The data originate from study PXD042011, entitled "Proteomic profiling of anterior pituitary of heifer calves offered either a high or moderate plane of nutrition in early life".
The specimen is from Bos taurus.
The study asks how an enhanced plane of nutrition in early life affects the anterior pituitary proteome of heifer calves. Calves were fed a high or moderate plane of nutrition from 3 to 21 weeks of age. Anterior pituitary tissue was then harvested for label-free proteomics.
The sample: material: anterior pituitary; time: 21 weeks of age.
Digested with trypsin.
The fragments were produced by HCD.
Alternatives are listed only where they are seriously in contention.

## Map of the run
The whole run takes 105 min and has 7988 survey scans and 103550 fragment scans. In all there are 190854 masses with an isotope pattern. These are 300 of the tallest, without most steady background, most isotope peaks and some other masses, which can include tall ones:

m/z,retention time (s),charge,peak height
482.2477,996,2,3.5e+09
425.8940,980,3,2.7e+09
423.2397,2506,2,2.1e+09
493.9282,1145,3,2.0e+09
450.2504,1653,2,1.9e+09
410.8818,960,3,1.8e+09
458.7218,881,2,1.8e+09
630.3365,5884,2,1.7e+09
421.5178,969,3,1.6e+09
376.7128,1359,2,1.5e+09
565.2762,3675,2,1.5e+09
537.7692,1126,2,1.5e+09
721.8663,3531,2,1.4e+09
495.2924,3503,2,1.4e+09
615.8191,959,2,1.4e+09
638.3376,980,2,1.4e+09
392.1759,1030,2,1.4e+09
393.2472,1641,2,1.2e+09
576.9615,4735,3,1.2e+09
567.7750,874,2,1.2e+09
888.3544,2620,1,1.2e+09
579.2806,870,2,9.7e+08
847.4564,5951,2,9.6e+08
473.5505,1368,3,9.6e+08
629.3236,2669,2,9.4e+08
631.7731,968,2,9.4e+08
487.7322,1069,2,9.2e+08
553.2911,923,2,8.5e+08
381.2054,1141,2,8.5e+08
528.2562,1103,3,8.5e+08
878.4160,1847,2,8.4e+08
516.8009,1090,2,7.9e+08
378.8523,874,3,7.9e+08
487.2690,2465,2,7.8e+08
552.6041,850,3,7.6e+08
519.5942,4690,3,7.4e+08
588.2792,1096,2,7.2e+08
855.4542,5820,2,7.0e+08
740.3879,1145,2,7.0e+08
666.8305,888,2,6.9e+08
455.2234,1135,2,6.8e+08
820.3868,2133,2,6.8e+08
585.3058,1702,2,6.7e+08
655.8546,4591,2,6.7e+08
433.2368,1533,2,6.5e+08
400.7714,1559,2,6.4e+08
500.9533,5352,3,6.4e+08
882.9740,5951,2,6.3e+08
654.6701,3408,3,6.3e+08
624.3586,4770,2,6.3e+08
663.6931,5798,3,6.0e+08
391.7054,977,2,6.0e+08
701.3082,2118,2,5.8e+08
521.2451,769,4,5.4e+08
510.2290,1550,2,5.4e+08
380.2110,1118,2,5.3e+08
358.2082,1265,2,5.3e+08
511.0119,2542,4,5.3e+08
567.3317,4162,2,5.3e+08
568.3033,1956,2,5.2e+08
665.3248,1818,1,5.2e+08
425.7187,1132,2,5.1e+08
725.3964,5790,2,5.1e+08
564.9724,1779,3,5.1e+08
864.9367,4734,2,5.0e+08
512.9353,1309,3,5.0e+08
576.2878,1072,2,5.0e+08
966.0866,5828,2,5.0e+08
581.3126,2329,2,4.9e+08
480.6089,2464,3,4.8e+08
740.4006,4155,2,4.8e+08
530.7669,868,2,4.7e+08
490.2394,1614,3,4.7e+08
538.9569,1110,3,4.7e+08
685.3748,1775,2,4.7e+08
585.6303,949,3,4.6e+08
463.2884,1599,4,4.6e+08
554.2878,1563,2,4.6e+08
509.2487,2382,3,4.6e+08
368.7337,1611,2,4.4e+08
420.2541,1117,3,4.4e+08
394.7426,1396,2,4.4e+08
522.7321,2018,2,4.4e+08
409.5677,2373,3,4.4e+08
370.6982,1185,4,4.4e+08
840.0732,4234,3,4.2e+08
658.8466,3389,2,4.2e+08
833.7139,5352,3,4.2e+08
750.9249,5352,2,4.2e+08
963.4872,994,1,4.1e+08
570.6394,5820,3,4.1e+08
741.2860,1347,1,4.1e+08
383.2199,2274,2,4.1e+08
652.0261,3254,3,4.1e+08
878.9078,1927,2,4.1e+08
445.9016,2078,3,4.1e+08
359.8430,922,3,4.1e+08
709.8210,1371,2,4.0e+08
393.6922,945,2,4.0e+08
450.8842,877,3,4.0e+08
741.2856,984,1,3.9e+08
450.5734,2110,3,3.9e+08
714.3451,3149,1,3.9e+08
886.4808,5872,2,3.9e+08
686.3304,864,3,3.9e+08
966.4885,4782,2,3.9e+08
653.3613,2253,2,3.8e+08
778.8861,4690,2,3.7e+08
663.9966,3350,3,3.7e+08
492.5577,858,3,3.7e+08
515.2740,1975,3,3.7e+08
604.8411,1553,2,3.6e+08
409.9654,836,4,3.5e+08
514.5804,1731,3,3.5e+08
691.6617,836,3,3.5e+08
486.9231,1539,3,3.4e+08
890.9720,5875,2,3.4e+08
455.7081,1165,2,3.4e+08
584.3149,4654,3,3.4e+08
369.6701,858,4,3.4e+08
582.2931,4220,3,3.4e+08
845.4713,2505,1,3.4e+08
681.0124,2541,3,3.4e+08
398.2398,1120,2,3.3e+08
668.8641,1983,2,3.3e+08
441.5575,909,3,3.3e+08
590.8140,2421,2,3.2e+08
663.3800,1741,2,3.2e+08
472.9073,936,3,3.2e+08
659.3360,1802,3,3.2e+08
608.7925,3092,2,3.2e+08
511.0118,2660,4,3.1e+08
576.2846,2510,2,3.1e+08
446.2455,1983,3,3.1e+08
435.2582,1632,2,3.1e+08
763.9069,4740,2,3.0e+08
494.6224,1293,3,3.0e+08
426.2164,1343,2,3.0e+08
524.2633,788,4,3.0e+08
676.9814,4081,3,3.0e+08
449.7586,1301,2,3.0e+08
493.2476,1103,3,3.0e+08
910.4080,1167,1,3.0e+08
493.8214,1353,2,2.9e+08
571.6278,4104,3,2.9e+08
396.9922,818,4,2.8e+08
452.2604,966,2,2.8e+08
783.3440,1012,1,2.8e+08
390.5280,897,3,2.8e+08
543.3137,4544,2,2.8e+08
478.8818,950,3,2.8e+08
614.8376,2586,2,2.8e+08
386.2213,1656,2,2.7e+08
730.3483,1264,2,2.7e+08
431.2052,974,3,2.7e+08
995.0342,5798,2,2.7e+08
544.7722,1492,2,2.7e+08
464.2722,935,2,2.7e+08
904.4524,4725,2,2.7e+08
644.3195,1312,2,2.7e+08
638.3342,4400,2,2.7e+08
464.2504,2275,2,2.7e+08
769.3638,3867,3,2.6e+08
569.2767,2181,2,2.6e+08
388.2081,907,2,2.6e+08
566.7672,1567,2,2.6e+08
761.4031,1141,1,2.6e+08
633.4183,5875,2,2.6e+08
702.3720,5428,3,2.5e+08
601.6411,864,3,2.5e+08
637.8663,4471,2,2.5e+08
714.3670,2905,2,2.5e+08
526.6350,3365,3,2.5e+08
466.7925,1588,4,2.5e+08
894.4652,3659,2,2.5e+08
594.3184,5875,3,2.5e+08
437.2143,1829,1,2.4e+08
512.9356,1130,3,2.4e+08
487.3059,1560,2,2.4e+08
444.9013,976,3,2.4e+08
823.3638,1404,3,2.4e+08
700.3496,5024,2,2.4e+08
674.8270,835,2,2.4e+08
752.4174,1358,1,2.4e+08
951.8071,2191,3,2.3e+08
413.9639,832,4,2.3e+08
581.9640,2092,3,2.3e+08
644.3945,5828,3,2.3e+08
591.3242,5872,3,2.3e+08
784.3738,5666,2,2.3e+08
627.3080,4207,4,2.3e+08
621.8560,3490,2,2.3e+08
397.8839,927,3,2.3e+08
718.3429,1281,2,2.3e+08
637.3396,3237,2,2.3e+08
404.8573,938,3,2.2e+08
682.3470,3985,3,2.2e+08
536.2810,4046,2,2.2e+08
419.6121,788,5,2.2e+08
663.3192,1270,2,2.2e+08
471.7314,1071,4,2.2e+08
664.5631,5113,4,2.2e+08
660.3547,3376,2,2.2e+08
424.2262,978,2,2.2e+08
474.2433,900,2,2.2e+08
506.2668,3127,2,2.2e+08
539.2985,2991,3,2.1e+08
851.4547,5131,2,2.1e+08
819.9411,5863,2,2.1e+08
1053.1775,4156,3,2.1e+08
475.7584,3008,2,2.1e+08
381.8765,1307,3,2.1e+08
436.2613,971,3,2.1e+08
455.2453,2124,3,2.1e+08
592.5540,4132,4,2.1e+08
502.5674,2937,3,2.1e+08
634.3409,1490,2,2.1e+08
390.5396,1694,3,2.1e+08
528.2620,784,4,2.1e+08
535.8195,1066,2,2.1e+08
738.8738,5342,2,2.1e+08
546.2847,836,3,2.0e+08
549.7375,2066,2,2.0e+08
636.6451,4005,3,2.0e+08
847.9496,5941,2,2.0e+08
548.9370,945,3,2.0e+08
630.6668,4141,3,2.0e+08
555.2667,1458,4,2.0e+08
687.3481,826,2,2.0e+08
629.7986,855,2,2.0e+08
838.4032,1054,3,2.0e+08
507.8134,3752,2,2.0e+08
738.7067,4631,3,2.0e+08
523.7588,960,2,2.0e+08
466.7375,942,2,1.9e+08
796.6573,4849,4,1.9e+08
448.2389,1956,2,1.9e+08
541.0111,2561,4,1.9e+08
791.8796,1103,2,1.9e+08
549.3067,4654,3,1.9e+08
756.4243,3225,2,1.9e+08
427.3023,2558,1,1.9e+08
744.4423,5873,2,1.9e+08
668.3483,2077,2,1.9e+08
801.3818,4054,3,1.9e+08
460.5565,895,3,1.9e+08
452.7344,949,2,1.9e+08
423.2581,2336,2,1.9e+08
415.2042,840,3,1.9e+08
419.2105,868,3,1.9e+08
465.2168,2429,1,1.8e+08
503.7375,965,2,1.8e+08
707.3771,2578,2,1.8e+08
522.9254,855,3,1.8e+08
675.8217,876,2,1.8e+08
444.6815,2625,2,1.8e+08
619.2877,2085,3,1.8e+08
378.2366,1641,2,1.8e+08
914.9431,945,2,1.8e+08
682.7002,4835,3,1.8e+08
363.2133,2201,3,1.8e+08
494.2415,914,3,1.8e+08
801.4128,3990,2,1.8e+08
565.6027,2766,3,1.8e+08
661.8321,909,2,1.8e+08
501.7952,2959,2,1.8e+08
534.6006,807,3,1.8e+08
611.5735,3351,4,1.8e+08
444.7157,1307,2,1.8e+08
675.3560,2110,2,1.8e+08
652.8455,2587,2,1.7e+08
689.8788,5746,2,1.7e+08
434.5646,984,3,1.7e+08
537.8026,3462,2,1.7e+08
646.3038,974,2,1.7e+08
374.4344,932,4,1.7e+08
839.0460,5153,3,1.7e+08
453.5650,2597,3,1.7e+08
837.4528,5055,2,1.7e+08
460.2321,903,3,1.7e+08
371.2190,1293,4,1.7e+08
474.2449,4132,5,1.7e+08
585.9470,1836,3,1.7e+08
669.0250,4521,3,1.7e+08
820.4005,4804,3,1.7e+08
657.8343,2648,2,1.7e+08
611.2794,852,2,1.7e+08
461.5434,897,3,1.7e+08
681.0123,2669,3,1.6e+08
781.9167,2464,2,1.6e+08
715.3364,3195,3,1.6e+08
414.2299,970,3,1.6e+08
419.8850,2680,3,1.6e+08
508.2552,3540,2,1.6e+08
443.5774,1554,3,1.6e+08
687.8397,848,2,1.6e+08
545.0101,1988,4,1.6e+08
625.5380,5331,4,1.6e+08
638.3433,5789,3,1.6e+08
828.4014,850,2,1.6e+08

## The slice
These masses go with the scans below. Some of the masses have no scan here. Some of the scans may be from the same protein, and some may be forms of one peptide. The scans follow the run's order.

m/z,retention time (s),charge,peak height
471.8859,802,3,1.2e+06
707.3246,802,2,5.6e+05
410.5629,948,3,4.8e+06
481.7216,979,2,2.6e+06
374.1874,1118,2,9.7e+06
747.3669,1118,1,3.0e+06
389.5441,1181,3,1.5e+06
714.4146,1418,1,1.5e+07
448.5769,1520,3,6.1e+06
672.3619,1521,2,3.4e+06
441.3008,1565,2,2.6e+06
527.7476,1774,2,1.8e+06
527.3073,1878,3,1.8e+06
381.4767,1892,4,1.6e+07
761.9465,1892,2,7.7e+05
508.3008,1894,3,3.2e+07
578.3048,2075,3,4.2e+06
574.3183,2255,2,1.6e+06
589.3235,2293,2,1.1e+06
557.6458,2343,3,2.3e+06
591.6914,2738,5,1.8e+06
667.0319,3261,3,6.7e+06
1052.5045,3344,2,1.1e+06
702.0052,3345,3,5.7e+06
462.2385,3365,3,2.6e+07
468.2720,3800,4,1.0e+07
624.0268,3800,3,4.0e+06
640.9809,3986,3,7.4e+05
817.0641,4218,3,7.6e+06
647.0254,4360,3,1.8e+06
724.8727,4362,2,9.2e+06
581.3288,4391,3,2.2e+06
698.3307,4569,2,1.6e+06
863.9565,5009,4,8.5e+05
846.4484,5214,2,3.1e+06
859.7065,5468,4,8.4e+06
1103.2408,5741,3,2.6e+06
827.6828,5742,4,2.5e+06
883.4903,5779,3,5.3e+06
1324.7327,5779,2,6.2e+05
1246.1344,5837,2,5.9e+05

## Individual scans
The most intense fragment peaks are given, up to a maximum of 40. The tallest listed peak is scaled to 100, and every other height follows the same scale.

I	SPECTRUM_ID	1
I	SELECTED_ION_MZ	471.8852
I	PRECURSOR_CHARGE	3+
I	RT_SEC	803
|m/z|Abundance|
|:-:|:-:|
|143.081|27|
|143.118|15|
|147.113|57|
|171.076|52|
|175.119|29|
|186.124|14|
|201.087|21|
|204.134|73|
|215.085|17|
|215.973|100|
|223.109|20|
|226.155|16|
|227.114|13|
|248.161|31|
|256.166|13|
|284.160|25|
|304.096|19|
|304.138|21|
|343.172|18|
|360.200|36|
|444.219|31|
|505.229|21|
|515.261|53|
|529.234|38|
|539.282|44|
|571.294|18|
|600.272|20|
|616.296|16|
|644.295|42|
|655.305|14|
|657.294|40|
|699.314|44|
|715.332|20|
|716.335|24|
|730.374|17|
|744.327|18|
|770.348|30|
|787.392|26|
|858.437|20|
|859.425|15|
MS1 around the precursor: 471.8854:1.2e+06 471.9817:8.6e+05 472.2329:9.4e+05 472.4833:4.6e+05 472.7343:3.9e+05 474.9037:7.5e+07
Best hit: SRAEAEAC[+57.0215]YQTK [secure]
Protein: Keratin, type II cytoskeletal 7 (KRT7, Q29S21) (or a close relative)
Peak assignments: 147.113: y1, 515.261: b5, 699.314: y5, 539.282: y4, 644.295: b6, 248.161: y2, 444.219: b4, 770.348: y6, 715.332: b7, 227.114: b2-NH3

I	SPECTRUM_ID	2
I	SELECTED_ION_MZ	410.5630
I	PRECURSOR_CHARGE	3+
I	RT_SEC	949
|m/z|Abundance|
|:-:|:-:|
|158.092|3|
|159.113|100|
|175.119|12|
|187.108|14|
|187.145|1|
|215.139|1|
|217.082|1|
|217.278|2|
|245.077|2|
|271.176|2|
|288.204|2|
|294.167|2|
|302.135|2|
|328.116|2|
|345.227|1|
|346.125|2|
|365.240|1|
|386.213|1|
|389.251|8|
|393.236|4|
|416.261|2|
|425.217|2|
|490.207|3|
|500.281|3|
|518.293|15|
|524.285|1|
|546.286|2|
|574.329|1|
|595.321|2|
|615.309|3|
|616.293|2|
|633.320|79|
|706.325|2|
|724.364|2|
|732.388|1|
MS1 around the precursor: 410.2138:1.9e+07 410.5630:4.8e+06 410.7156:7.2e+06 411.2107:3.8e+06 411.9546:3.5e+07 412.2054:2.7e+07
Best hit: RHVIEAVYSR [probable]
Protein: Protein phosphatase 1B (PPM1B, O62830)
Peak assignments: 175.119: y1, 393.236: b3, 158.092: y1-NH3, 724.364: y6, 425.217: y3, 294.167: b2, 595.321: y5, 365.240: a3, 524.285: y4

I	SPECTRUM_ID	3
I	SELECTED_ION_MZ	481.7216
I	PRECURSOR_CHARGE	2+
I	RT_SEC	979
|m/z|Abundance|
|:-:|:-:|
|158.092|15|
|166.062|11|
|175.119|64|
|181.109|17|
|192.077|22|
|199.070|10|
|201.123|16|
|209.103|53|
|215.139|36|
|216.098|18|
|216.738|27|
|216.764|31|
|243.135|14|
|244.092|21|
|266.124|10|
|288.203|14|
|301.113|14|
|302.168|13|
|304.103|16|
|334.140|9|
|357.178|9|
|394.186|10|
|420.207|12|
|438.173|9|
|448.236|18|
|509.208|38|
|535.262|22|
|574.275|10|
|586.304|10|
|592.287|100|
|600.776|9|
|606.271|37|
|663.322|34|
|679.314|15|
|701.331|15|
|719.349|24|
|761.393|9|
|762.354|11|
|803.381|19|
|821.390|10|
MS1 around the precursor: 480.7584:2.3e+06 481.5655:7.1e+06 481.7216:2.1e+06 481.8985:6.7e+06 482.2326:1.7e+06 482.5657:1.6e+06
Best hit: NEIADMNR [probable]
Protein: Keratin, type II cytoskeletal 7 (KRT7, Q29S21) (or a close relative)
Peak assignments: 175.119: y1, 606.271: y5, 719.349: y6, 244.092: b2, 216.098: a2, 158.092: y1-NH3, 701.331: y6-H2O, 420.207: y3, 357.178: b3

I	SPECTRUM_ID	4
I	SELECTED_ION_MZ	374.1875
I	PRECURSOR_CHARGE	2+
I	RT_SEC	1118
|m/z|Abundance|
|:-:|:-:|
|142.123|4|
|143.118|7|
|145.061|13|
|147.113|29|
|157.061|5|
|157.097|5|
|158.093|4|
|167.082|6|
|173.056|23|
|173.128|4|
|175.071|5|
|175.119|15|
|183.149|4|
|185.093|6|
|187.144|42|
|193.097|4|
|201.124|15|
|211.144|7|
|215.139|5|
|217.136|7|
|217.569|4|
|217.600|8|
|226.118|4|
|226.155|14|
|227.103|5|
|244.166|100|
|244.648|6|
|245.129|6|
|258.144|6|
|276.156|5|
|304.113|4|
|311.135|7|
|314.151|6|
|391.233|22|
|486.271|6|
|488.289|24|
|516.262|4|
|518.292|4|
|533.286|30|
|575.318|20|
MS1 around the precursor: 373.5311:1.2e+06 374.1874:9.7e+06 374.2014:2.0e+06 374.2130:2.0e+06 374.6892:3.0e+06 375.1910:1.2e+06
Best hit: GDSPFPK [secure]
Protein: Aldo-keto reductase family 1 member A1 (AKR1A1, Q3ZCJ2)
Peak assignments: 244.166: y2, 147.113: y1, 488.289: y4, 173.056: b2, 391.233: y3, 575.318: y5, 226.155: y2-H2O, 145.061: a2, 244.648: y4²⁺, 185.093: internal SP, 245.129: internal PF, 167.082: internal SP-H2O, 157.097: internal SP-CO

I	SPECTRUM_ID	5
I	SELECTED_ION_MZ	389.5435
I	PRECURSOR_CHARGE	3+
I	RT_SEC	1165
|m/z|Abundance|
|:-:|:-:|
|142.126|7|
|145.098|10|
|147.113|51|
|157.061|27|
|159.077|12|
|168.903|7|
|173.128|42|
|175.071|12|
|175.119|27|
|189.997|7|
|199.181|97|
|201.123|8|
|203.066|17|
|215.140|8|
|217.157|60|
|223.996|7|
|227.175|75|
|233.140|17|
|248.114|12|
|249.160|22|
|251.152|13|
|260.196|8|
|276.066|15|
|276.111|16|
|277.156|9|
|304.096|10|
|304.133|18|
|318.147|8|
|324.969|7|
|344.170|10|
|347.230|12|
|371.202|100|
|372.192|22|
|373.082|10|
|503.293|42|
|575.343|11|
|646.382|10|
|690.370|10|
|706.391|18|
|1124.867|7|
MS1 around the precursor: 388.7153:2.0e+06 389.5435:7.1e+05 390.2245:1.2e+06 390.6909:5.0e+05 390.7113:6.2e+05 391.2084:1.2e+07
Best hit: no peptide assigned

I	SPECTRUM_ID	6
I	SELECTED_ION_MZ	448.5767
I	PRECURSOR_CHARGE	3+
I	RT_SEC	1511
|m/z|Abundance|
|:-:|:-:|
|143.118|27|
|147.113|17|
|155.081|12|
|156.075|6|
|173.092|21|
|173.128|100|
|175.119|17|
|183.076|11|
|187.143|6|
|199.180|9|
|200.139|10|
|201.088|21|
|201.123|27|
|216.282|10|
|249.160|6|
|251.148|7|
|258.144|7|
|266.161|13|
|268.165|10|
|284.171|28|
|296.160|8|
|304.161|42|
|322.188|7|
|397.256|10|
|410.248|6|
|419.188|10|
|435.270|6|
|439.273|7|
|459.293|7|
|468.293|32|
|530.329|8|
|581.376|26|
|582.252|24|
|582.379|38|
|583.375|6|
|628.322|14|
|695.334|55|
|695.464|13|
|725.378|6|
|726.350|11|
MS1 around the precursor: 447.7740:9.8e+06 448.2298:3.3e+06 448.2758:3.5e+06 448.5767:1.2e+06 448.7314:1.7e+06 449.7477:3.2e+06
Best hit: AKQEDLEAALQK [probable]
Protein: Keratin, type II cytoskeletal 7 (KRT7, Q29S21) (or a close relative)
Peak assignments: 147.113: y1, 628.322: y11-NH3²⁺, 200.139: b2, 530.329: y5, 258.144: y2-NH3, 459.293: y4

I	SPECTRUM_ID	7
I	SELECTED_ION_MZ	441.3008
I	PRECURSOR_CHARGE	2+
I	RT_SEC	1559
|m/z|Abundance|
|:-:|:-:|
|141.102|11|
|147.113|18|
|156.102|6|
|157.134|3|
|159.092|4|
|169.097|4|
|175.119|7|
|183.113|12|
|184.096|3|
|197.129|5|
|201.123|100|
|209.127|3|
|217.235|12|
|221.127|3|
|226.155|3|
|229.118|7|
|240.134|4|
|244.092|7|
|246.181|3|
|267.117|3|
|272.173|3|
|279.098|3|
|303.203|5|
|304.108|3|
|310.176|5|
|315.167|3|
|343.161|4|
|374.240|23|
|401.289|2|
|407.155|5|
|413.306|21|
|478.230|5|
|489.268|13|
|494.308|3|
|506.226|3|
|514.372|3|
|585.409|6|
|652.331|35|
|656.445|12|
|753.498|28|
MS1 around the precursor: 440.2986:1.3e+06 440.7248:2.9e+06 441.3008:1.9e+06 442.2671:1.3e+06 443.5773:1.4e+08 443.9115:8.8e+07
Best hit: KPAALLLR [secure]
Protein: TAP binding protein (TAPBP, A0AAA9SIH1)
Peak assignments: 753.498: y7, 656.445: y6, 175.119: y1, 585.409: y5, 226.155: b2, 514.372: y4, 209.127: b2-NH3, 401.289: y3

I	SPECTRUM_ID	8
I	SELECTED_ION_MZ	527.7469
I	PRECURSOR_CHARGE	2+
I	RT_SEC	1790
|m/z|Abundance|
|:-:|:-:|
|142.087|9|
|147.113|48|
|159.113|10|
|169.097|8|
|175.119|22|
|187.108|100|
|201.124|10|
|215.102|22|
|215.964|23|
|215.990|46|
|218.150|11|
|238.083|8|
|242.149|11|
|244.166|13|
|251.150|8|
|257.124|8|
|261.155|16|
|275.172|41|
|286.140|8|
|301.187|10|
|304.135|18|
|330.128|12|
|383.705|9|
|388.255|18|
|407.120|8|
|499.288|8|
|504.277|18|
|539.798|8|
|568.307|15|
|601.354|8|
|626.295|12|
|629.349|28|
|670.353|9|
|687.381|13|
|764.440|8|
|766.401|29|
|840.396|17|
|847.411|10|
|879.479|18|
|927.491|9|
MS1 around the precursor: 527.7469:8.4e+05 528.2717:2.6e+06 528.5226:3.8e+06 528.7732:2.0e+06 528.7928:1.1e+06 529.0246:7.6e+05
Best hit: DVDVAYMNK [secure]
Protein: Keratin, type II cytoskeletal 7 (KRT7, Q29S21) (or a close relative)
Peak assignments: 187.108: a2, 147.113: y1, 215.102: b2, 840.396: y7, 261.155: y2, 626.295: y5, 330.128: b3, 286.140: internal DVA

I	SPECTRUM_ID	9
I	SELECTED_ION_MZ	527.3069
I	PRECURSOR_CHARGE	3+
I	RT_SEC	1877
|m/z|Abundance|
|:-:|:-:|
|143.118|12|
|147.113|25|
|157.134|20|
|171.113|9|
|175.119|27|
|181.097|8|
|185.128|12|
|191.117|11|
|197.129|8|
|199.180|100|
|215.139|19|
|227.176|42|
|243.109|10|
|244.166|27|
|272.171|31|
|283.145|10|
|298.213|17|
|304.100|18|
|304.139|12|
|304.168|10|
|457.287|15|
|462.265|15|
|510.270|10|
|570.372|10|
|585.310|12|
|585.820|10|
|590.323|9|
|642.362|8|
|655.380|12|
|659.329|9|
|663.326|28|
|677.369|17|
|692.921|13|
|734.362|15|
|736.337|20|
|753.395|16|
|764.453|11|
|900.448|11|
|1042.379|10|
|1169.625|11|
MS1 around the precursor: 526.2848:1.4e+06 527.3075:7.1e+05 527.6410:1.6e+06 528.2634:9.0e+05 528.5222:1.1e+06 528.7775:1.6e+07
Best hit: LLALYNQGHIK[+57.0215]PR [probable]
Protein: Synaptic vesicle membrane protein VAT-1 homolog (VAT1, F1MUP9)
Peak assignments: 199.180: a2, 227.176: b2, 272.171: y2, 175.119: y1, 157.134: internal LA-CO, 298.213: b3, 677.369: y11²⁺, 457.287: y3, 585.310: y9²⁺, 185.128: internal LA, 1169.625: y9, 764.453: y6, 570.372: y4, 243.109: internal NQ

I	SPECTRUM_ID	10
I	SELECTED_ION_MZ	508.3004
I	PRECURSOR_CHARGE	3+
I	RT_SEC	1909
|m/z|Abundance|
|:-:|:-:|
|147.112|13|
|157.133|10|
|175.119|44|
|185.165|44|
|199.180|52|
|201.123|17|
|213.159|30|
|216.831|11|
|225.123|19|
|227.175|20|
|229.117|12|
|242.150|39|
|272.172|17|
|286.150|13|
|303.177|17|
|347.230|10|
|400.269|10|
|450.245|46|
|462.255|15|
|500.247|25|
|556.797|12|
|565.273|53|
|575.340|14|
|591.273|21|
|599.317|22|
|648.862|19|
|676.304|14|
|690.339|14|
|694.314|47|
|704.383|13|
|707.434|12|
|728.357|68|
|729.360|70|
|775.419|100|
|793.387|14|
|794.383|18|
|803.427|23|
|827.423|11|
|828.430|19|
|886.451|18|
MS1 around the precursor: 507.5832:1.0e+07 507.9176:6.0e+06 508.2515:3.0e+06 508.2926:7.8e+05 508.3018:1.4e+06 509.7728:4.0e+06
Relative to scan 9, the neutral mass is about 57.02 Da lighter. Shared peaks include that scan's b2, y1 and y2. Shifted by that mass, divided by the ion's charge: that scan's y3 to 400.269, y6 to 707.434, y9²⁺ to 556.797, y11²⁺ to 648.862.
Best hit: LLALYNQGHIKPR [secure]
Protein: Synaptic vesicle membrane protein VAT-1 homolog (VAT1, F1MUP9)
Peak assignments: 199.180: a2, 175.119: y1, 227.175: b2, 648.862: y11²⁺, 272.172: y2, 707.434: y6, 556.797: y9²⁺, 400.269: y3

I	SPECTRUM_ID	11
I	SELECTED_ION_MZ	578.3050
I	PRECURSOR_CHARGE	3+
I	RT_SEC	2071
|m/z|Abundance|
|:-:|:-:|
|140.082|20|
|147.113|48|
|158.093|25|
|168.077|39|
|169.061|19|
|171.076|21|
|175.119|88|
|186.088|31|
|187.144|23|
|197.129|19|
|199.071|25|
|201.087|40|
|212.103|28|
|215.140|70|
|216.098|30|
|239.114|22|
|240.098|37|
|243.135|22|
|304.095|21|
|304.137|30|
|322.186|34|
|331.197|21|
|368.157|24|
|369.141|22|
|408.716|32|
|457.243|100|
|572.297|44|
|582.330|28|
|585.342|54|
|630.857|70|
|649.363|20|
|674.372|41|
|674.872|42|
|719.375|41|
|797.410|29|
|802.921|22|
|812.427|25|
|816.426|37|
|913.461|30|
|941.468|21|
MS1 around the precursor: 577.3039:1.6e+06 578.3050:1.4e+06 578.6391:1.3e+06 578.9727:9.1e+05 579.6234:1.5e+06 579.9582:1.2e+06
Best hit: QGAESPPLRPDLAPER [secure]
Protein: TAP binding protein (TAPBP, A0AAA9SIH1)
Peak assignments: 175.119: y1, 630.857: y11²⁺, 585.342: y5, 572.297: prec-H2O³⁺, 674.872: y12²⁺ 13C, 674.372: y12²⁺, 201.087: internal AE, 168.077: b2-H2O, 240.098: b3-NH3, 186.088: b2, 797.410: y7, 582.330: y10²⁺, 158.093: a2, 368.157: b4-H2O, 369.141: b4-NH3, 802.921: y15²⁺, 239.114: b3-H2O, 169.061: b2-NH3

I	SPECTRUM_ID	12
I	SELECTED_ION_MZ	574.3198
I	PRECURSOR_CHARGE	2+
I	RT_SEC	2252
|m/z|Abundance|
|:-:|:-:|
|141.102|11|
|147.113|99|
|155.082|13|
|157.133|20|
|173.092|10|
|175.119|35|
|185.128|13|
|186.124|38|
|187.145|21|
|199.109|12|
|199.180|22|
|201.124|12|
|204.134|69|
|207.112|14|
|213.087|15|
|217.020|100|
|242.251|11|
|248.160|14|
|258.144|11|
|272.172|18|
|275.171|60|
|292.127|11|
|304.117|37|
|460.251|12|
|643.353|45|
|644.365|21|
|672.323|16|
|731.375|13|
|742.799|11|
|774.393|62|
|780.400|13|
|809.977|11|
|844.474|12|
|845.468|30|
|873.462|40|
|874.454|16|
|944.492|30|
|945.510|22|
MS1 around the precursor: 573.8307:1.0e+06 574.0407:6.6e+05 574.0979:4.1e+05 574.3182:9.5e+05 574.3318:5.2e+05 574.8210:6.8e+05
Best hit: RFIPEMVAGK [secure]
Protein: Long-chain specific acyl-CoA dehydrogenase, mitochondrial (ACADL, A0AAA9U0U6)
Peak assignments: 147.113: y1, 204.134: y2, 774.393: b6, 275.171: y3, 643.353: b5, 873.462: b7, 186.124: y2-H2O, 944.492: b8, 845.468: a7, 731.375: y7, 258.144: y3-NH3

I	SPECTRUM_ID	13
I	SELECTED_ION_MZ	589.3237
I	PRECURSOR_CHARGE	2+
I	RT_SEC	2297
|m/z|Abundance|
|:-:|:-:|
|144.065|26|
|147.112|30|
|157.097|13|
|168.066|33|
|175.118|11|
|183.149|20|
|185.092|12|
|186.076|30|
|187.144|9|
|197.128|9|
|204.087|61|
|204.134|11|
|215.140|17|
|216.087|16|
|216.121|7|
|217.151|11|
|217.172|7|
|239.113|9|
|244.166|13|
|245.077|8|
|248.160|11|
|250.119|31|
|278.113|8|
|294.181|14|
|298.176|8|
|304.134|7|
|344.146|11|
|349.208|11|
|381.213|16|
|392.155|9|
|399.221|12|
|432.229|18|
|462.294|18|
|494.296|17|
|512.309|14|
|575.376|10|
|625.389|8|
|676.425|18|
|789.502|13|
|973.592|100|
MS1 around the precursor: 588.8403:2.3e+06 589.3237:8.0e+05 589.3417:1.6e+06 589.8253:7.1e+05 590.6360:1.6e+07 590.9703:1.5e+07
Best hit: [+57.0215]-GYNLLKPMGK [favoured]
Protein: Synaptic vesicle membrane protein VAT-1 homolog (VAT1, F1MUP9), if the peptide is right
Peak assignments: 250.119: a2, 147.112: y1, 432.229: y4, 204.134: y2, 392.155: b3, 278.113: b2

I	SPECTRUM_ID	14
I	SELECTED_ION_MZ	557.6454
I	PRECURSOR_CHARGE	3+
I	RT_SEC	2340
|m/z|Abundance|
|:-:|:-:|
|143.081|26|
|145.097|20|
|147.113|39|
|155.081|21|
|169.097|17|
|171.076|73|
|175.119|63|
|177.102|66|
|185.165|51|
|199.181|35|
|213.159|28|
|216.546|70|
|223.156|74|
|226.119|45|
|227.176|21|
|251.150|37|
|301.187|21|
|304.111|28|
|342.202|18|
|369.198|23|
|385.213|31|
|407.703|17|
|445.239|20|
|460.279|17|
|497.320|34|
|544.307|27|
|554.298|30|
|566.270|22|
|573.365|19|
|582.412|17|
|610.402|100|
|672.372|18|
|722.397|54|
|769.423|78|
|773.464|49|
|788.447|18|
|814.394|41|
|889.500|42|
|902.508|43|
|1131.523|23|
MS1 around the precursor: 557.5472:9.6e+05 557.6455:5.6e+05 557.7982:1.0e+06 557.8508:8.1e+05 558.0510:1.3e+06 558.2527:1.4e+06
Best hit: RQVLLYEPQVNSPK [secure]
Protein: Cullin-5 (CUL5, A0A3Q1MXH0)
Peak assignments: 610.402: b5, 769.423: y7, 773.464: b6, 902.508: b7, 147.113: y1, 497.320: b4, 385.213: y7²⁺, 544.307: y5, 445.239: y4, 672.372: y6, 582.412: a5

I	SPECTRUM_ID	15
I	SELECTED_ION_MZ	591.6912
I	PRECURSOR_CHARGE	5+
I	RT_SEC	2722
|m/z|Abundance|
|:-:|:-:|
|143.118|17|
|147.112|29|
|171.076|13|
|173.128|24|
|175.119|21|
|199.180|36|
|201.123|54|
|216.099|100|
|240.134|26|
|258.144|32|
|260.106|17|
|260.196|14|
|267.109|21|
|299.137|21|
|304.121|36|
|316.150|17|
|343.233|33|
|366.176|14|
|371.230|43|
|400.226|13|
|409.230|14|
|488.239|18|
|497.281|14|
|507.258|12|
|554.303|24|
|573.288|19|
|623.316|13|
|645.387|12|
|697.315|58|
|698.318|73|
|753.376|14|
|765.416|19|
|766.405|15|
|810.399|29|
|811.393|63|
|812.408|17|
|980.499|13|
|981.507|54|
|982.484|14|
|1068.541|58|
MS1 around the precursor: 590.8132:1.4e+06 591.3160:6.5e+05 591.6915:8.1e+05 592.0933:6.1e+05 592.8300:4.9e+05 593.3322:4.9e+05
Best hit: HEVLKEN[+0.9840]GVTHPIDYHTTDYVDEIK at M+1 [favoured]
Protein: Synaptic vesicle membrane protein VAT-1 homolog (VAT1, F1MUP9), if the peptide is right
Peak assignments: 371.230: y3-H2O, 147.112: y1, 240.134: b4²⁺, 267.109: b2, 766.405: y6, 366.176: b3, 982.484: y8, 260.196: y2, 623.316: b11²⁺

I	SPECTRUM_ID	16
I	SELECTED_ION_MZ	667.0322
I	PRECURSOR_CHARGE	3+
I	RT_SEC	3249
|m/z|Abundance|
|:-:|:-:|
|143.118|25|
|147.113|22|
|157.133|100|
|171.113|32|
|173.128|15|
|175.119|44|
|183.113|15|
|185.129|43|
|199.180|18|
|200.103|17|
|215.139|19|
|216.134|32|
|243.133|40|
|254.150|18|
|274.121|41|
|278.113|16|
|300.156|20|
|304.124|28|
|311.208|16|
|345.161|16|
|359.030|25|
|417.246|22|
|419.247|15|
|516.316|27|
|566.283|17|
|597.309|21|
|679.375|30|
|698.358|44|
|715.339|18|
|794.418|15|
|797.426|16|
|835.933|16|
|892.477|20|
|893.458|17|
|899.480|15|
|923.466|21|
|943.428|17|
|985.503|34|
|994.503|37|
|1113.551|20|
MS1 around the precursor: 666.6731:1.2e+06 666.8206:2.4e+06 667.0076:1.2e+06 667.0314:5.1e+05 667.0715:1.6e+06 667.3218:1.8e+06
Best hit: SKLEAAIADAEQRGELAVK [uncertain]
Protein: Keratin, type II cytoskeletal 7 (KRT7, Q29S21) (or a close relative), if the peptide is right
Peak assignments: 216.134: b2, 147.113: y1, 892.477: y17²⁺, 835.933: y16²⁺, 311.208: b3-H2O, 899.480: b9
Looks chimeric with: LC[+57.0215]AQLEGLQSTVTGHVER, charge 3, m/z 666.67; its peaks: 175.119: y1, 274.121: b2, 597.309: y5, 698.358: y6, 715.339: b6, 797.426: y7, 985.503: y9

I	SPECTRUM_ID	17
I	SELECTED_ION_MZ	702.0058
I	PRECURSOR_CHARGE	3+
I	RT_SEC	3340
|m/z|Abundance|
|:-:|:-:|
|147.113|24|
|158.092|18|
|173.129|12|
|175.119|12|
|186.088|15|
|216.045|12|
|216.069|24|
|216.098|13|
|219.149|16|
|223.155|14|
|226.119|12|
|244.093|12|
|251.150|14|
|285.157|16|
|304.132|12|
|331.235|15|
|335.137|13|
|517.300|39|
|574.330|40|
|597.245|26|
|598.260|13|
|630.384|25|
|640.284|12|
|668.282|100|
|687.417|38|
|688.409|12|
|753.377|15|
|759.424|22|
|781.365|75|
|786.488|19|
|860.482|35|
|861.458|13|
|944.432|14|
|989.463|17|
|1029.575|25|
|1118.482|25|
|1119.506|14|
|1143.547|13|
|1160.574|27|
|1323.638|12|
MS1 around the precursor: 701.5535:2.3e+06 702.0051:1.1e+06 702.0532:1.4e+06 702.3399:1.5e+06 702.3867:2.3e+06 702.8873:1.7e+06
Best hit: HIDC[+57.0215]AAIYGNETEIGEALK [secure]
Protein: Aldo-keto reductase family 1 member A1 (AKR1A1, Q3ZCJ2)
Peak assignments: 668.282: b6, 781.365: b7, 517.300: y5, 860.482: y8, 1160.574: y11, 597.245: b5, 630.384: y6, 147.113: y1, 759.424: y7, 331.235: y3, 753.377: a7, 944.432: b8, 251.150: b2, 223.155: a2, 1143.547: y11-NH3, 216.098: internal NE-CO, 335.137: internal YGN, 1323.638: y12, 640.284: a6, 244.093: internal NE
Looks chimeric with: VFQNEVLGTLQR, charge 2, m/z 702.39; its peaks: 175.119: y1, 574.330: y5, 687.417: y6, 786.488: y7, 1029.575: y9

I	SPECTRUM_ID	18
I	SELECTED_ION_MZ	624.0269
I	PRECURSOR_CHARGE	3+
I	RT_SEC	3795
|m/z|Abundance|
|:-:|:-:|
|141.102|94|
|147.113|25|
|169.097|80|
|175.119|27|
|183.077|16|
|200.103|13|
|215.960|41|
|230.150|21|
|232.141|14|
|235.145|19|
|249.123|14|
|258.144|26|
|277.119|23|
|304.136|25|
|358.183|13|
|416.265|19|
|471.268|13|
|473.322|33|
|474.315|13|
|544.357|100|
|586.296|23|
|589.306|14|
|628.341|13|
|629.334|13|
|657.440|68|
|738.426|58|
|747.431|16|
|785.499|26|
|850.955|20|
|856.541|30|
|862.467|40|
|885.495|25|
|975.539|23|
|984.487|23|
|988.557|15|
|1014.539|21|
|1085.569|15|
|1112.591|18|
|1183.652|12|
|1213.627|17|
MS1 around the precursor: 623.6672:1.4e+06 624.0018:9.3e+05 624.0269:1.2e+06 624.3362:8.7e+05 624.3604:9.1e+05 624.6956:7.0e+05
Best hit: SNRLPGIFEAQIAGLRK [secure]
Protein: Keratin, type II cytoskeletal 7 (KRT7, Q29S21) (or a close relative)
Peak assignments: 544.357: y5, 657.440: y6, 738.426: b7, 473.322: y4, 856.541: y8, 785.499: y7, 147.113: y1, 885.495: b8, 277.119: internal FE, 1014.539: b9, 1213.627: b11, 1085.569: b10, 249.123: internal FE-CO, 200.103: internal AQ, 471.268: b4, 358.183: b3

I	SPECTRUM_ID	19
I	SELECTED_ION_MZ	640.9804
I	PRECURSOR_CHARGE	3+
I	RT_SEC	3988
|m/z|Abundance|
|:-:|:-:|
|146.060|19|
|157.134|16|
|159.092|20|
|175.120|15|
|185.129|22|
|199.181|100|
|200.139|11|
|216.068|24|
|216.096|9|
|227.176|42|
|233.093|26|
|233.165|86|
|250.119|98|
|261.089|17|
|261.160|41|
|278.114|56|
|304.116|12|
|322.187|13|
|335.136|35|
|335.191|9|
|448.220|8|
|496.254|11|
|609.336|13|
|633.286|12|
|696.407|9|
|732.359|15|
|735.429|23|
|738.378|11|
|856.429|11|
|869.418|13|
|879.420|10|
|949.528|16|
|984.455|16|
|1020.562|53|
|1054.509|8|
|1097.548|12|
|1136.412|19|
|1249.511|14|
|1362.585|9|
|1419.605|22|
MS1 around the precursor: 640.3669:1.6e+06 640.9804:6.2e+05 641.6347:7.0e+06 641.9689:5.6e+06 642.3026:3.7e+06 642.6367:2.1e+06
Best hit: RPTVIEC[+57.0215]WFVEDAGGGK [probable]
Protein: TAP binding protein (TAPBP, A0AAA9SIH1)
Peak assignments: 261.160: y3, 159.092: W immonium, 732.359: y8, 633.286: y7, 856.429: b7, 879.420: y9, 696.407: b6

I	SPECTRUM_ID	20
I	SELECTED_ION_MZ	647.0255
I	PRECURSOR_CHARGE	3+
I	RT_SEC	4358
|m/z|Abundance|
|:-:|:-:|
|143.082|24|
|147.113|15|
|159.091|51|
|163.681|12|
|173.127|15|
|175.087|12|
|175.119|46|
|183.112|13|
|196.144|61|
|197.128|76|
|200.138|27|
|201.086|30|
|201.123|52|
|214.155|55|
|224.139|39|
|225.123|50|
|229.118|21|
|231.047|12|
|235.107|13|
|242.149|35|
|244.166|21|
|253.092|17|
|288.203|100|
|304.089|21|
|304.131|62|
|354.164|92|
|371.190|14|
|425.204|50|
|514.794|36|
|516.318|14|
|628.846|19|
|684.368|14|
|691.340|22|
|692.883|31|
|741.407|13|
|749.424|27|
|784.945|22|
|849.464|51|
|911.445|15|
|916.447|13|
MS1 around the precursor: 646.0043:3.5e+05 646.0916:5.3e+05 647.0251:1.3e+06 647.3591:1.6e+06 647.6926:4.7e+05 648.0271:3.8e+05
Best hit: QLEALQLDGGRLEVELR [secure]
Protein: Keratin, type II cytoskeletal 7 (KRT7, Q29S21) (or a close relative)
Peak assignments: 288.203: y2, 354.164: b3-NH3, 214.155: a2, 201.123: internal LD-CO, 849.464: y15²⁺, 225.123: b2-NH3, 425.204: b4-NH3, 175.119: y1, 224.139: b2-H2O, 514.794: y9²⁺, 242.149: b2, 692.883: y12²⁺, 201.086: internal EA, 749.424: y13²⁺, 784.945: y14²⁺, 229.118: internal LD, 628.846: y11²⁺, 371.190: b3, 516.318: y4, 684.368: y12-NH3²⁺, 741.407: y6-NH3

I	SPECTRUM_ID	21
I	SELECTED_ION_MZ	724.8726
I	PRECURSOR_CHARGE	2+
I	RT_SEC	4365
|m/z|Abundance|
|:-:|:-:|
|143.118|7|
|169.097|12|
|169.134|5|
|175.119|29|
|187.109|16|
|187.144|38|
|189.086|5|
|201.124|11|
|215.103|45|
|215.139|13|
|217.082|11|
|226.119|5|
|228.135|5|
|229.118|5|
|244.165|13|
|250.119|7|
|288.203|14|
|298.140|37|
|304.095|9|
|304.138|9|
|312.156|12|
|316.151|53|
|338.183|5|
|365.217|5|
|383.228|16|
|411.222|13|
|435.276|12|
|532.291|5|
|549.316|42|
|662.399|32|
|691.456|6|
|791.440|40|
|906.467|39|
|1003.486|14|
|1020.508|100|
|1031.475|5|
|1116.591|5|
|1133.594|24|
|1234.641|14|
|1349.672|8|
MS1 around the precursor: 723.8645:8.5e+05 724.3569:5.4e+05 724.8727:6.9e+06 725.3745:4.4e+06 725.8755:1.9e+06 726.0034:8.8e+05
Best hit: VDTLNDEINFLR [secure]
Protein: Keratin, type II cytoskeletal 7 (KRT7, Q29S21) (or a close relative)
Peak assignments: 1020.508: y8, 316.151: b3, 215.103: b2, 549.316: y4, 791.440: y6, 906.467: y7, 187.144: internal TL-CO, 298.140: b3-H2O, 662.399: y5, 175.119: y1, 1133.594: y9, 187.109: a2, 288.203: y2, 1003.486: y8-NH3, 1234.641: y10, 215.139: internal TL, 411.222: b4-H2O, 435.276: y3, 217.082: internal DT, 1349.672: y11, 228.135: internal LN, 532.291: y4-NH3, 189.086: internal DT-CO

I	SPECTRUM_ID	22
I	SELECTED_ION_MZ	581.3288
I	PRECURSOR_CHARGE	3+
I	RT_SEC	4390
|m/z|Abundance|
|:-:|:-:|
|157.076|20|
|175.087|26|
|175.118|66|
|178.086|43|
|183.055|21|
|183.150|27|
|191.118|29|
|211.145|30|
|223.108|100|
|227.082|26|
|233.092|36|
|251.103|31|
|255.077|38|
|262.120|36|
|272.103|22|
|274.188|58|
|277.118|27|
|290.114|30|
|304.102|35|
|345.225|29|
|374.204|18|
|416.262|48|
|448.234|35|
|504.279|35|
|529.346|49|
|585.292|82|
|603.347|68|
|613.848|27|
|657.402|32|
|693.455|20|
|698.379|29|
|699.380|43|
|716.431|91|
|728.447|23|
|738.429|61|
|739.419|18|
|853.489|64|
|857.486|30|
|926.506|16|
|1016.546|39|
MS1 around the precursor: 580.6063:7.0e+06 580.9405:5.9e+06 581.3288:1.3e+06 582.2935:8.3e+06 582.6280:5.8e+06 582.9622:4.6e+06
Against scan 18, the neutral mass is about 128.09 Da lighter. Recurring here: that scan's b7. Shifted by that mass: that scan's y4 to 345.225 (y3 here), y5 to 416.262 (y4 here), y6 to 529.346 (y5 here), y7 to 657.402 (y6 here), y8 to 728.447 (y7 here).
Best hit: SNRLPGIFEAQIAGLR [secure]
Protein: Keratin, type II cytoskeletal 7 (KRT7, Q29S21) (or a close relative)
Peak assignments: 175.118: y1, 738.429: b7, 529.346: y5, 416.262: y4, 699.380: b13²⁺, 657.402: y6, 857.486: y8, 345.225: y3, 728.447: y7

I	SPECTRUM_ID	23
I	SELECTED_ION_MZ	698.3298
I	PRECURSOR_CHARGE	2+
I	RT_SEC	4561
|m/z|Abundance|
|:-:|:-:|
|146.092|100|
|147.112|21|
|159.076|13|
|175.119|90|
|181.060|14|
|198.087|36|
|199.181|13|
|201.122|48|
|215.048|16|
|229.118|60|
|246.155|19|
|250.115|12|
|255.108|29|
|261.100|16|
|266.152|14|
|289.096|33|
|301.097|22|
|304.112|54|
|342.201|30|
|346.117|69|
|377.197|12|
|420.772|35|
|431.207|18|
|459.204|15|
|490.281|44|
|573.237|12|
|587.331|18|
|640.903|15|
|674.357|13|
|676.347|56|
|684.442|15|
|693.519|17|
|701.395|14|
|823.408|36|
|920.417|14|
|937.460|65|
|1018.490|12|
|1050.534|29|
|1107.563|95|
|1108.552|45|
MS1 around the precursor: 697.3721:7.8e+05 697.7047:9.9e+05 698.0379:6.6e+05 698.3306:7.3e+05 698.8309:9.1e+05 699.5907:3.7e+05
Best hit: [+57.0215]-AC[+57.0215]GLNFADLMAR [probable]
Protein: Synaptic vesicle membrane protein VAT-1 homolog (VAT1, F1MUP9)
Peak assignments: 1107.563: y10, 175.119: y1, 346.117: b3, 937.460: y8, 229.118: internal DL, 676.347: y6, 201.122: internal DL-CO, 490.281: y4, 823.408: y7, 289.096: b2, 1050.534: y9, 246.155: y2, 431.207: a4, 261.100: a2, 459.204: b4, 920.417: y8-NH3, 573.237: b5, 377.197: y3

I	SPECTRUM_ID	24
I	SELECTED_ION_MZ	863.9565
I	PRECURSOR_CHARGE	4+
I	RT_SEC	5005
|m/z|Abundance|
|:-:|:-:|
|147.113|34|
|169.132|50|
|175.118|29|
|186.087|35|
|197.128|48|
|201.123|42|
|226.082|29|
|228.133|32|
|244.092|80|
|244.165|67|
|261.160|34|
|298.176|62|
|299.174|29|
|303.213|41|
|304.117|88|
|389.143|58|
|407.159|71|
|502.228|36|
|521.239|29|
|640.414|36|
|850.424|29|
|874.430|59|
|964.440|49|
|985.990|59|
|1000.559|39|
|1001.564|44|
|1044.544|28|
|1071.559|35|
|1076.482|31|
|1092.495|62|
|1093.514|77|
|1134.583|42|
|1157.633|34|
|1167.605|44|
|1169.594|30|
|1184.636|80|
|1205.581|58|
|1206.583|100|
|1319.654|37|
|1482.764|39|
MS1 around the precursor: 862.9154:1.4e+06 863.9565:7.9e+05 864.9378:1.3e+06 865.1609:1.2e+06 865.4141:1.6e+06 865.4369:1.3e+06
Best hit: QGLYDRLPQLPVTP[+15.9949]GMEGAGVVIAVGEGVNDRK at M+1 [favoured]; QGLYDRLPQLPVTPGM[+15.9949]EGAGVVIAVGEGVNDRK at M+1 [outside chance]
Same sequence; the site is what is uncertain.
Protein: Synaptic vesicle membrane protein VAT-1 homolog (VAT1, F1MUP9)
Peak assignments under the best match: 1184.636: b10, 244.092: internal GEG, 298.176: internal PVT, 985.990: y20²⁺, 874.430: y8, 1167.605: b10-NH3, 1134.583: y23²⁺, 303.213: y2, 1071.559: b9, 186.087: b2, 147.113: y1, 1157.633: y11, 228.133: internal AGV, 299.174: b3, 226.082: internal GEG-H2O, 1044.544: y10

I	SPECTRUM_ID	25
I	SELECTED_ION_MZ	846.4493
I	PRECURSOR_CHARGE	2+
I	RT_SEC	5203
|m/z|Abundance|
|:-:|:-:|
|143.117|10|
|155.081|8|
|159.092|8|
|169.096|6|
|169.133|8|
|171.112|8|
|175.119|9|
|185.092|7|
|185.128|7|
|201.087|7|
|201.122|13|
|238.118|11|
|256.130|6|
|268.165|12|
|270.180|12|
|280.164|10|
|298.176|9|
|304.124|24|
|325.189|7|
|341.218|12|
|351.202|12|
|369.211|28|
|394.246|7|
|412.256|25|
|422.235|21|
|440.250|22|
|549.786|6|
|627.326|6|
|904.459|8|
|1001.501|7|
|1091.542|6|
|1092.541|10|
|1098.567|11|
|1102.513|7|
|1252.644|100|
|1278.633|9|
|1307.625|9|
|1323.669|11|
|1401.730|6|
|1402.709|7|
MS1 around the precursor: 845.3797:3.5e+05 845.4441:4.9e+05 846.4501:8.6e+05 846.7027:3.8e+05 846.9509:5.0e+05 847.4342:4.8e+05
Best hit: APSLAPGPPPFGLEWR [secure]
Protein: TAP binding protein (TAPBP, A0AAA9SIH1)
Peak assignments: 1252.644: y11, 369.211: b4, 412.256: a5, 440.250: b5, 422.235: b5-H2O, 201.122: internal SL, 341.218: a4, 351.202: b4-H2O, 1098.567: y9, 238.118: b3-H2O, 1323.669: y12, 143.117: internal GL-CO, 280.164: internal PSL-H2O, 175.119: y1, 298.176: internal PSL, 155.081: internal PG, 171.112: internal GL, 904.459: y7, 159.092: W immonium, 185.128: internal LA, 185.092: internal PS, 1001.501: y8, 549.786: y9²⁺, 169.096: b2, 256.130: b3

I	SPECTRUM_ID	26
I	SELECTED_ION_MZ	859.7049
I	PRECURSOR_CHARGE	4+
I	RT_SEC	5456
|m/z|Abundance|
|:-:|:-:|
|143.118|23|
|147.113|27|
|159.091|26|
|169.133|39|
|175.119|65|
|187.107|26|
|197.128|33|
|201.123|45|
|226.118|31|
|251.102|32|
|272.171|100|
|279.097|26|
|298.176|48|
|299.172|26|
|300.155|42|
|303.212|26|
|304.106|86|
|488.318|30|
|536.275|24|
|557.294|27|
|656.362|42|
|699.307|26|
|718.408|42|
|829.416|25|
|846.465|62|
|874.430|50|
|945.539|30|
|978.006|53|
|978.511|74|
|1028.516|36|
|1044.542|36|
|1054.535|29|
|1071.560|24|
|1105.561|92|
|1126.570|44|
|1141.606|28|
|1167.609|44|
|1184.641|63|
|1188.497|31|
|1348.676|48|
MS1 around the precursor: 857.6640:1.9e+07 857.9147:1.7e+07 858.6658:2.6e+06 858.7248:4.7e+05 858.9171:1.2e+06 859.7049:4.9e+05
Best hit: QGLYDRLPQLPVTPGMEGAGVVIAVGEGVNDRK [probable]
Protein: Synaptic vesicle membrane protein VAT-1 homolog (VAT1, F1MUP9)
Peak assignments: 978.511: y20²⁺ 13C, 1184.641: b10, 978.006: y20²⁺, 874.430: y8, 298.176: internal PVT, 1126.570: y23²⁺, 1167.609: b10-NH3, 1028.516: y21²⁺, 1044.542: y10, 1054.535: b9-NH3, 147.113: y1, 557.294: y17³⁺, 303.212: y2, 299.172: b3, 829.416: b7-NH3, 536.275: b9²⁺, 1071.560: b9

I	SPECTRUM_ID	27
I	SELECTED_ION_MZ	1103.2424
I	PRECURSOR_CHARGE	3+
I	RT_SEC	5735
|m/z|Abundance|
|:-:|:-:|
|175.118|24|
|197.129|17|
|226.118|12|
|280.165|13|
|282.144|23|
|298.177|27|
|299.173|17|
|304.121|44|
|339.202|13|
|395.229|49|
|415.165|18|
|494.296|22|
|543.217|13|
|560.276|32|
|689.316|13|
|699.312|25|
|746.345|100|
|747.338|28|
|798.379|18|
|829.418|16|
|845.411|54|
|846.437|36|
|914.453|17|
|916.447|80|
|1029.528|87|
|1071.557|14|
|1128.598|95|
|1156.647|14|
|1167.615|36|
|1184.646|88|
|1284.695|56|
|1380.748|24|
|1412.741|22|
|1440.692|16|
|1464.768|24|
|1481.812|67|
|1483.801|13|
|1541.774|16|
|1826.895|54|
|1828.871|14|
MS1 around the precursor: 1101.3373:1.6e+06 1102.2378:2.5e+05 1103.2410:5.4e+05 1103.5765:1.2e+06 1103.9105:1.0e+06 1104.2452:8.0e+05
Relative to scan 26, the neutral mass is about 128.09 Da lighter. Shared peaks include that scan's b3, b9 and b10. Moved by the same mass: scan 26's y8 to 746.345 (y7 here), y10 to 916.447 (y9 here).
Best hit: QGLYDRLPQLPVTPGMEGAGVVIAVGEGVNDR [secure]
Protein: Synaptic vesicle membrane protein VAT-1 homolog (VAT1, F1MUP9)
Peak assignments: 746.345: y7, 1128.598: y11, 1184.646: b10, 1029.528: y10, 916.447: y9, 1481.812: b13, 1284.695: y13, 1826.895: y19, 845.411: y8, 395.229: internal PVTP, 1167.615: b10-NH3, 846.437: b7, 560.276: y5, 298.177: internal PVT, 175.118: y1, 1380.748: b12, 1464.768: b13-NH3, 282.144: b3-NH3, 1412.741: y15, 415.165: internal PGME, 299.173: b3, 197.129: internal PV, 1541.774: y16, 829.418: b7-NH3, 1156.647: a10, 1071.557: b9, 280.165: internal PVT-H2O, 339.202: internal LPQ, 689.316: y6, 226.118: internal PQ

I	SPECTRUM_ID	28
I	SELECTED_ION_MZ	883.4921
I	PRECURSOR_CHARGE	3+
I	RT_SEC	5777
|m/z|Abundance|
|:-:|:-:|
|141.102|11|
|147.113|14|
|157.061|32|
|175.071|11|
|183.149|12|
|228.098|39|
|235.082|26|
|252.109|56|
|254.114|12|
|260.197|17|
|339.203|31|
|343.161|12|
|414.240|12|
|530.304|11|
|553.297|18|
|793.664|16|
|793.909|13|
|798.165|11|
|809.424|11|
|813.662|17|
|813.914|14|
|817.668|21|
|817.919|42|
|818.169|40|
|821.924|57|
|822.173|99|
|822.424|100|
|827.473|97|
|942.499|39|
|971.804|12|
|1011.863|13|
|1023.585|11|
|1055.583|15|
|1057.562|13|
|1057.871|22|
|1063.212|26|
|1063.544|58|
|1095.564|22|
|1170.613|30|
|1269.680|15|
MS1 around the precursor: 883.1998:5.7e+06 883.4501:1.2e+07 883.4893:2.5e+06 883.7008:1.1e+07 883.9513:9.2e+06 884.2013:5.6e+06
Best hit: AVTINQSLLTPLQVDIDPSIQQVR [probable]
Protein: Keratin, type II cytoskeletal 7 (KRT7, Q29S21) (or a close relative)
Peak assignments: 942.499: y8, 339.203: internal PLQ, 1170.613: y10, 553.297: internal PLQVD, 1055.583: y9, 1269.680: y11, 414.240: y7²⁺, 343.161: internal QVD, 530.304: y4, 1023.585: b10-H2O

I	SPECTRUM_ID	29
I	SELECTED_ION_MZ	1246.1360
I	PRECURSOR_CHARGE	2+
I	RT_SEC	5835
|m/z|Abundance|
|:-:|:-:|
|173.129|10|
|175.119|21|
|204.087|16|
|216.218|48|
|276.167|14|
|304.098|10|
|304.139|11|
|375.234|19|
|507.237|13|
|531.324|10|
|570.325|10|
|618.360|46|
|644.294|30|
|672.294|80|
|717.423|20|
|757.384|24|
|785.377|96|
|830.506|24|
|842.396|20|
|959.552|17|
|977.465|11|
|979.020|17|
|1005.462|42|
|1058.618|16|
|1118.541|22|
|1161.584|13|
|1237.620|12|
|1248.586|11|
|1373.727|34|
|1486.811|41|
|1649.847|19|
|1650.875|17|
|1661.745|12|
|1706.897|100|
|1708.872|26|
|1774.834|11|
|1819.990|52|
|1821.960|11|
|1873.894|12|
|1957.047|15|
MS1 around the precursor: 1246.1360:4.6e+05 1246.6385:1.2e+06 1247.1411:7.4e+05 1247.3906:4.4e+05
Best hit: AVC[+57.0215]GFHLGYLEGEVELVSGVVTR [secure]
Protein: Synaptic vesicle membrane protein VAT-1 homolog (VAT1, F1MUP9)
Peak assignments: 1706.897: y16, 785.377: b7, 672.294: b6, 1819.990: y17, 618.360: y6, 1005.462: b9, 1486.811: y14, 1373.727: y13, 644.294: a6, 757.384: a7, 830.506: y8, 1118.541: b10, 175.119: y1, 717.423: y7, 842.396: b8, 375.234: y3, 979.020: y18²⁺, 959.552: y9, 1058.618: y10, 1957.047: y18, 276.167: y2, 1661.745: b15, 1237.620: prec-NH3²⁺, 1873.894: b17, 977.465: a9, 1774.834: b16, 531.324: y5

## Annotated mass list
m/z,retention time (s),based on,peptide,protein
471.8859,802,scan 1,SRAEAEAC[+57.0215]YQTK,KRT7 (or a close relative)
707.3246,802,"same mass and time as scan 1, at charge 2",SRAEAEAC[+57.0215]YQTK,KRT7 (or a close relative)
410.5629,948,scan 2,RHVIEAVYSR,PPM1B
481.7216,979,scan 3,NEIADMNR,KRT7 (or a close relative)
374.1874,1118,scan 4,GDSPFPK,AKR1A1
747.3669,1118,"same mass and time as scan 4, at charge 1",GDSPFPK,AKR1A1
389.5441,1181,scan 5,no label,-
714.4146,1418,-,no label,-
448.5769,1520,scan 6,AKQEDLEAALQK,KRT7 (or a close relative)
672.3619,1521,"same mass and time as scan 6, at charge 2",AKQEDLEAALQK,KRT7 (or a close relative)
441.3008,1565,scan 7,KPAALLLR,TAPBP
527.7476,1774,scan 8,DVDVAYMNK,KRT7 (or a close relative)
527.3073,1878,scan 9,LLALYNQGHIK[+57.0215]PR,VAT1
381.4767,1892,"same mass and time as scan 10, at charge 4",LLALYNQGHIKPR,VAT1
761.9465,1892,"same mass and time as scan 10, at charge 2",LLALYNQGHIKPR,VAT1
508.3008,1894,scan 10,LLALYNQGHIKPR,VAT1
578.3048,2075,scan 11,QGAESPPLRPDLAPER,TAPBP
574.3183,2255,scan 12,RFIPEMVAGK,ACADL
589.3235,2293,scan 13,[+57.0215]-GYNLLKPMGK (uncertain),"VAT1, if the peptide is right"
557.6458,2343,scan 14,RQVLLYEPQVNSPK,CUL5
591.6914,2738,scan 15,HEVLKEN[+0.9840]GVTHPIDYHTTDYVDEIK at M+1 (uncertain),"VAT1, if the peptide is right"
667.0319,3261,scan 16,SKLEAAIADAEQRGELAVK (uncertain),"KRT7 (or a close relative), if the peptide is right"
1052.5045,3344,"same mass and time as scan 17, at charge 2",HIDC[+57.0215]AAIYGNETEIGEALK,AKR1A1
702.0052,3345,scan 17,HIDC[+57.0215]AAIYGNETEIGEALK,AKR1A1
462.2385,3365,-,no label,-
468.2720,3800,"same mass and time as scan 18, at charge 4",SNRLPGIFEAQIAGLRK,KRT7 (or a close relative)
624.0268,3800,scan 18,SNRLPGIFEAQIAGLRK,KRT7 (or a close relative)
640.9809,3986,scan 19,RPTVIEC[+57.0215]WFVEDAGGGK,TAPBP
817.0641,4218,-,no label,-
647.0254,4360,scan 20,QLEALQLDGGRLEVELR,KRT7 (or a close relative)
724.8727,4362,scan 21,VDTLNDEINFLR,KRT7 (or a close relative)
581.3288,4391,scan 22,SNRLPGIFEAQIAGLR,KRT7 (or a close relative)
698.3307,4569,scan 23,[+57.0215]-AC[+57.0215]GLNFADLMAR,VAT1
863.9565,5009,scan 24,QGLYDRLPQLPVTP[+15.9949]GMEGAGVVIAVGEGVNDRK at M+1 (site uncertain),VAT1
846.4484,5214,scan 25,APSLAPGPPPFGLEWR,TAPBP
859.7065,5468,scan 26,QGLYDRLPQLPVTPGMEGAGVVIAVGEGVNDRK,VAT1
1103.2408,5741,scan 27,QGLYDRLPQLPVTPGMEGAGVVIAVGEGVNDR,VAT1
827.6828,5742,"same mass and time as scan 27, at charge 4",QGLYDRLPQLPVTPGMEGAGVVIAVGEGVNDR,VAT1
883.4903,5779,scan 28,AVTINQSLLTPLQVDIDPSIQQVR,KRT7 (or a close relative)
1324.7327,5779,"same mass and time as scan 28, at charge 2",AVTINQSLLTPLQVDIDPSIQQVR,KRT7 (or a close relative)
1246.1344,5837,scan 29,AVC[+57.0215]GFHLGYLEGEVELVSGVVTR,VAT1

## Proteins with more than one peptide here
- Scans 1, 3, 6, 8, 18, 20, 21, 22 and 28: 9 peptides of Keratin, type II cytoskeletal 7 (KRT7, Q29S21). These scans cover residues 66-89, 135-168, 201-209, 216-227, 276-287, 307-314 and 353-364 of its 466 residues. Scan 16 may belong here too.
- Scans 4 and 17: 2 peptides of Aldo-keto reductase family 1 member A1 (AKR1A1, Q3ZCJ2). These scans cover residues 43-61 and 121-127 of its 325 residues.
- Scans 7, 11, 19 and 25: 4 peptides of TAP binding protein (TAPBP, A0AAA9SIH1). These scans cover residues 21-37, 41-64 and 191-206 of its 494 residues.
- Scans 9, 10, 23, 24, 26, 27 and 29: 5 peptides of Synaptic vesicle membrane protein VAT-1 homolog (VAT1, F1MUP9). These scans cover residues 94-138 and 331-366 of its 402 residues. Scans 13 and 15 may belong here too.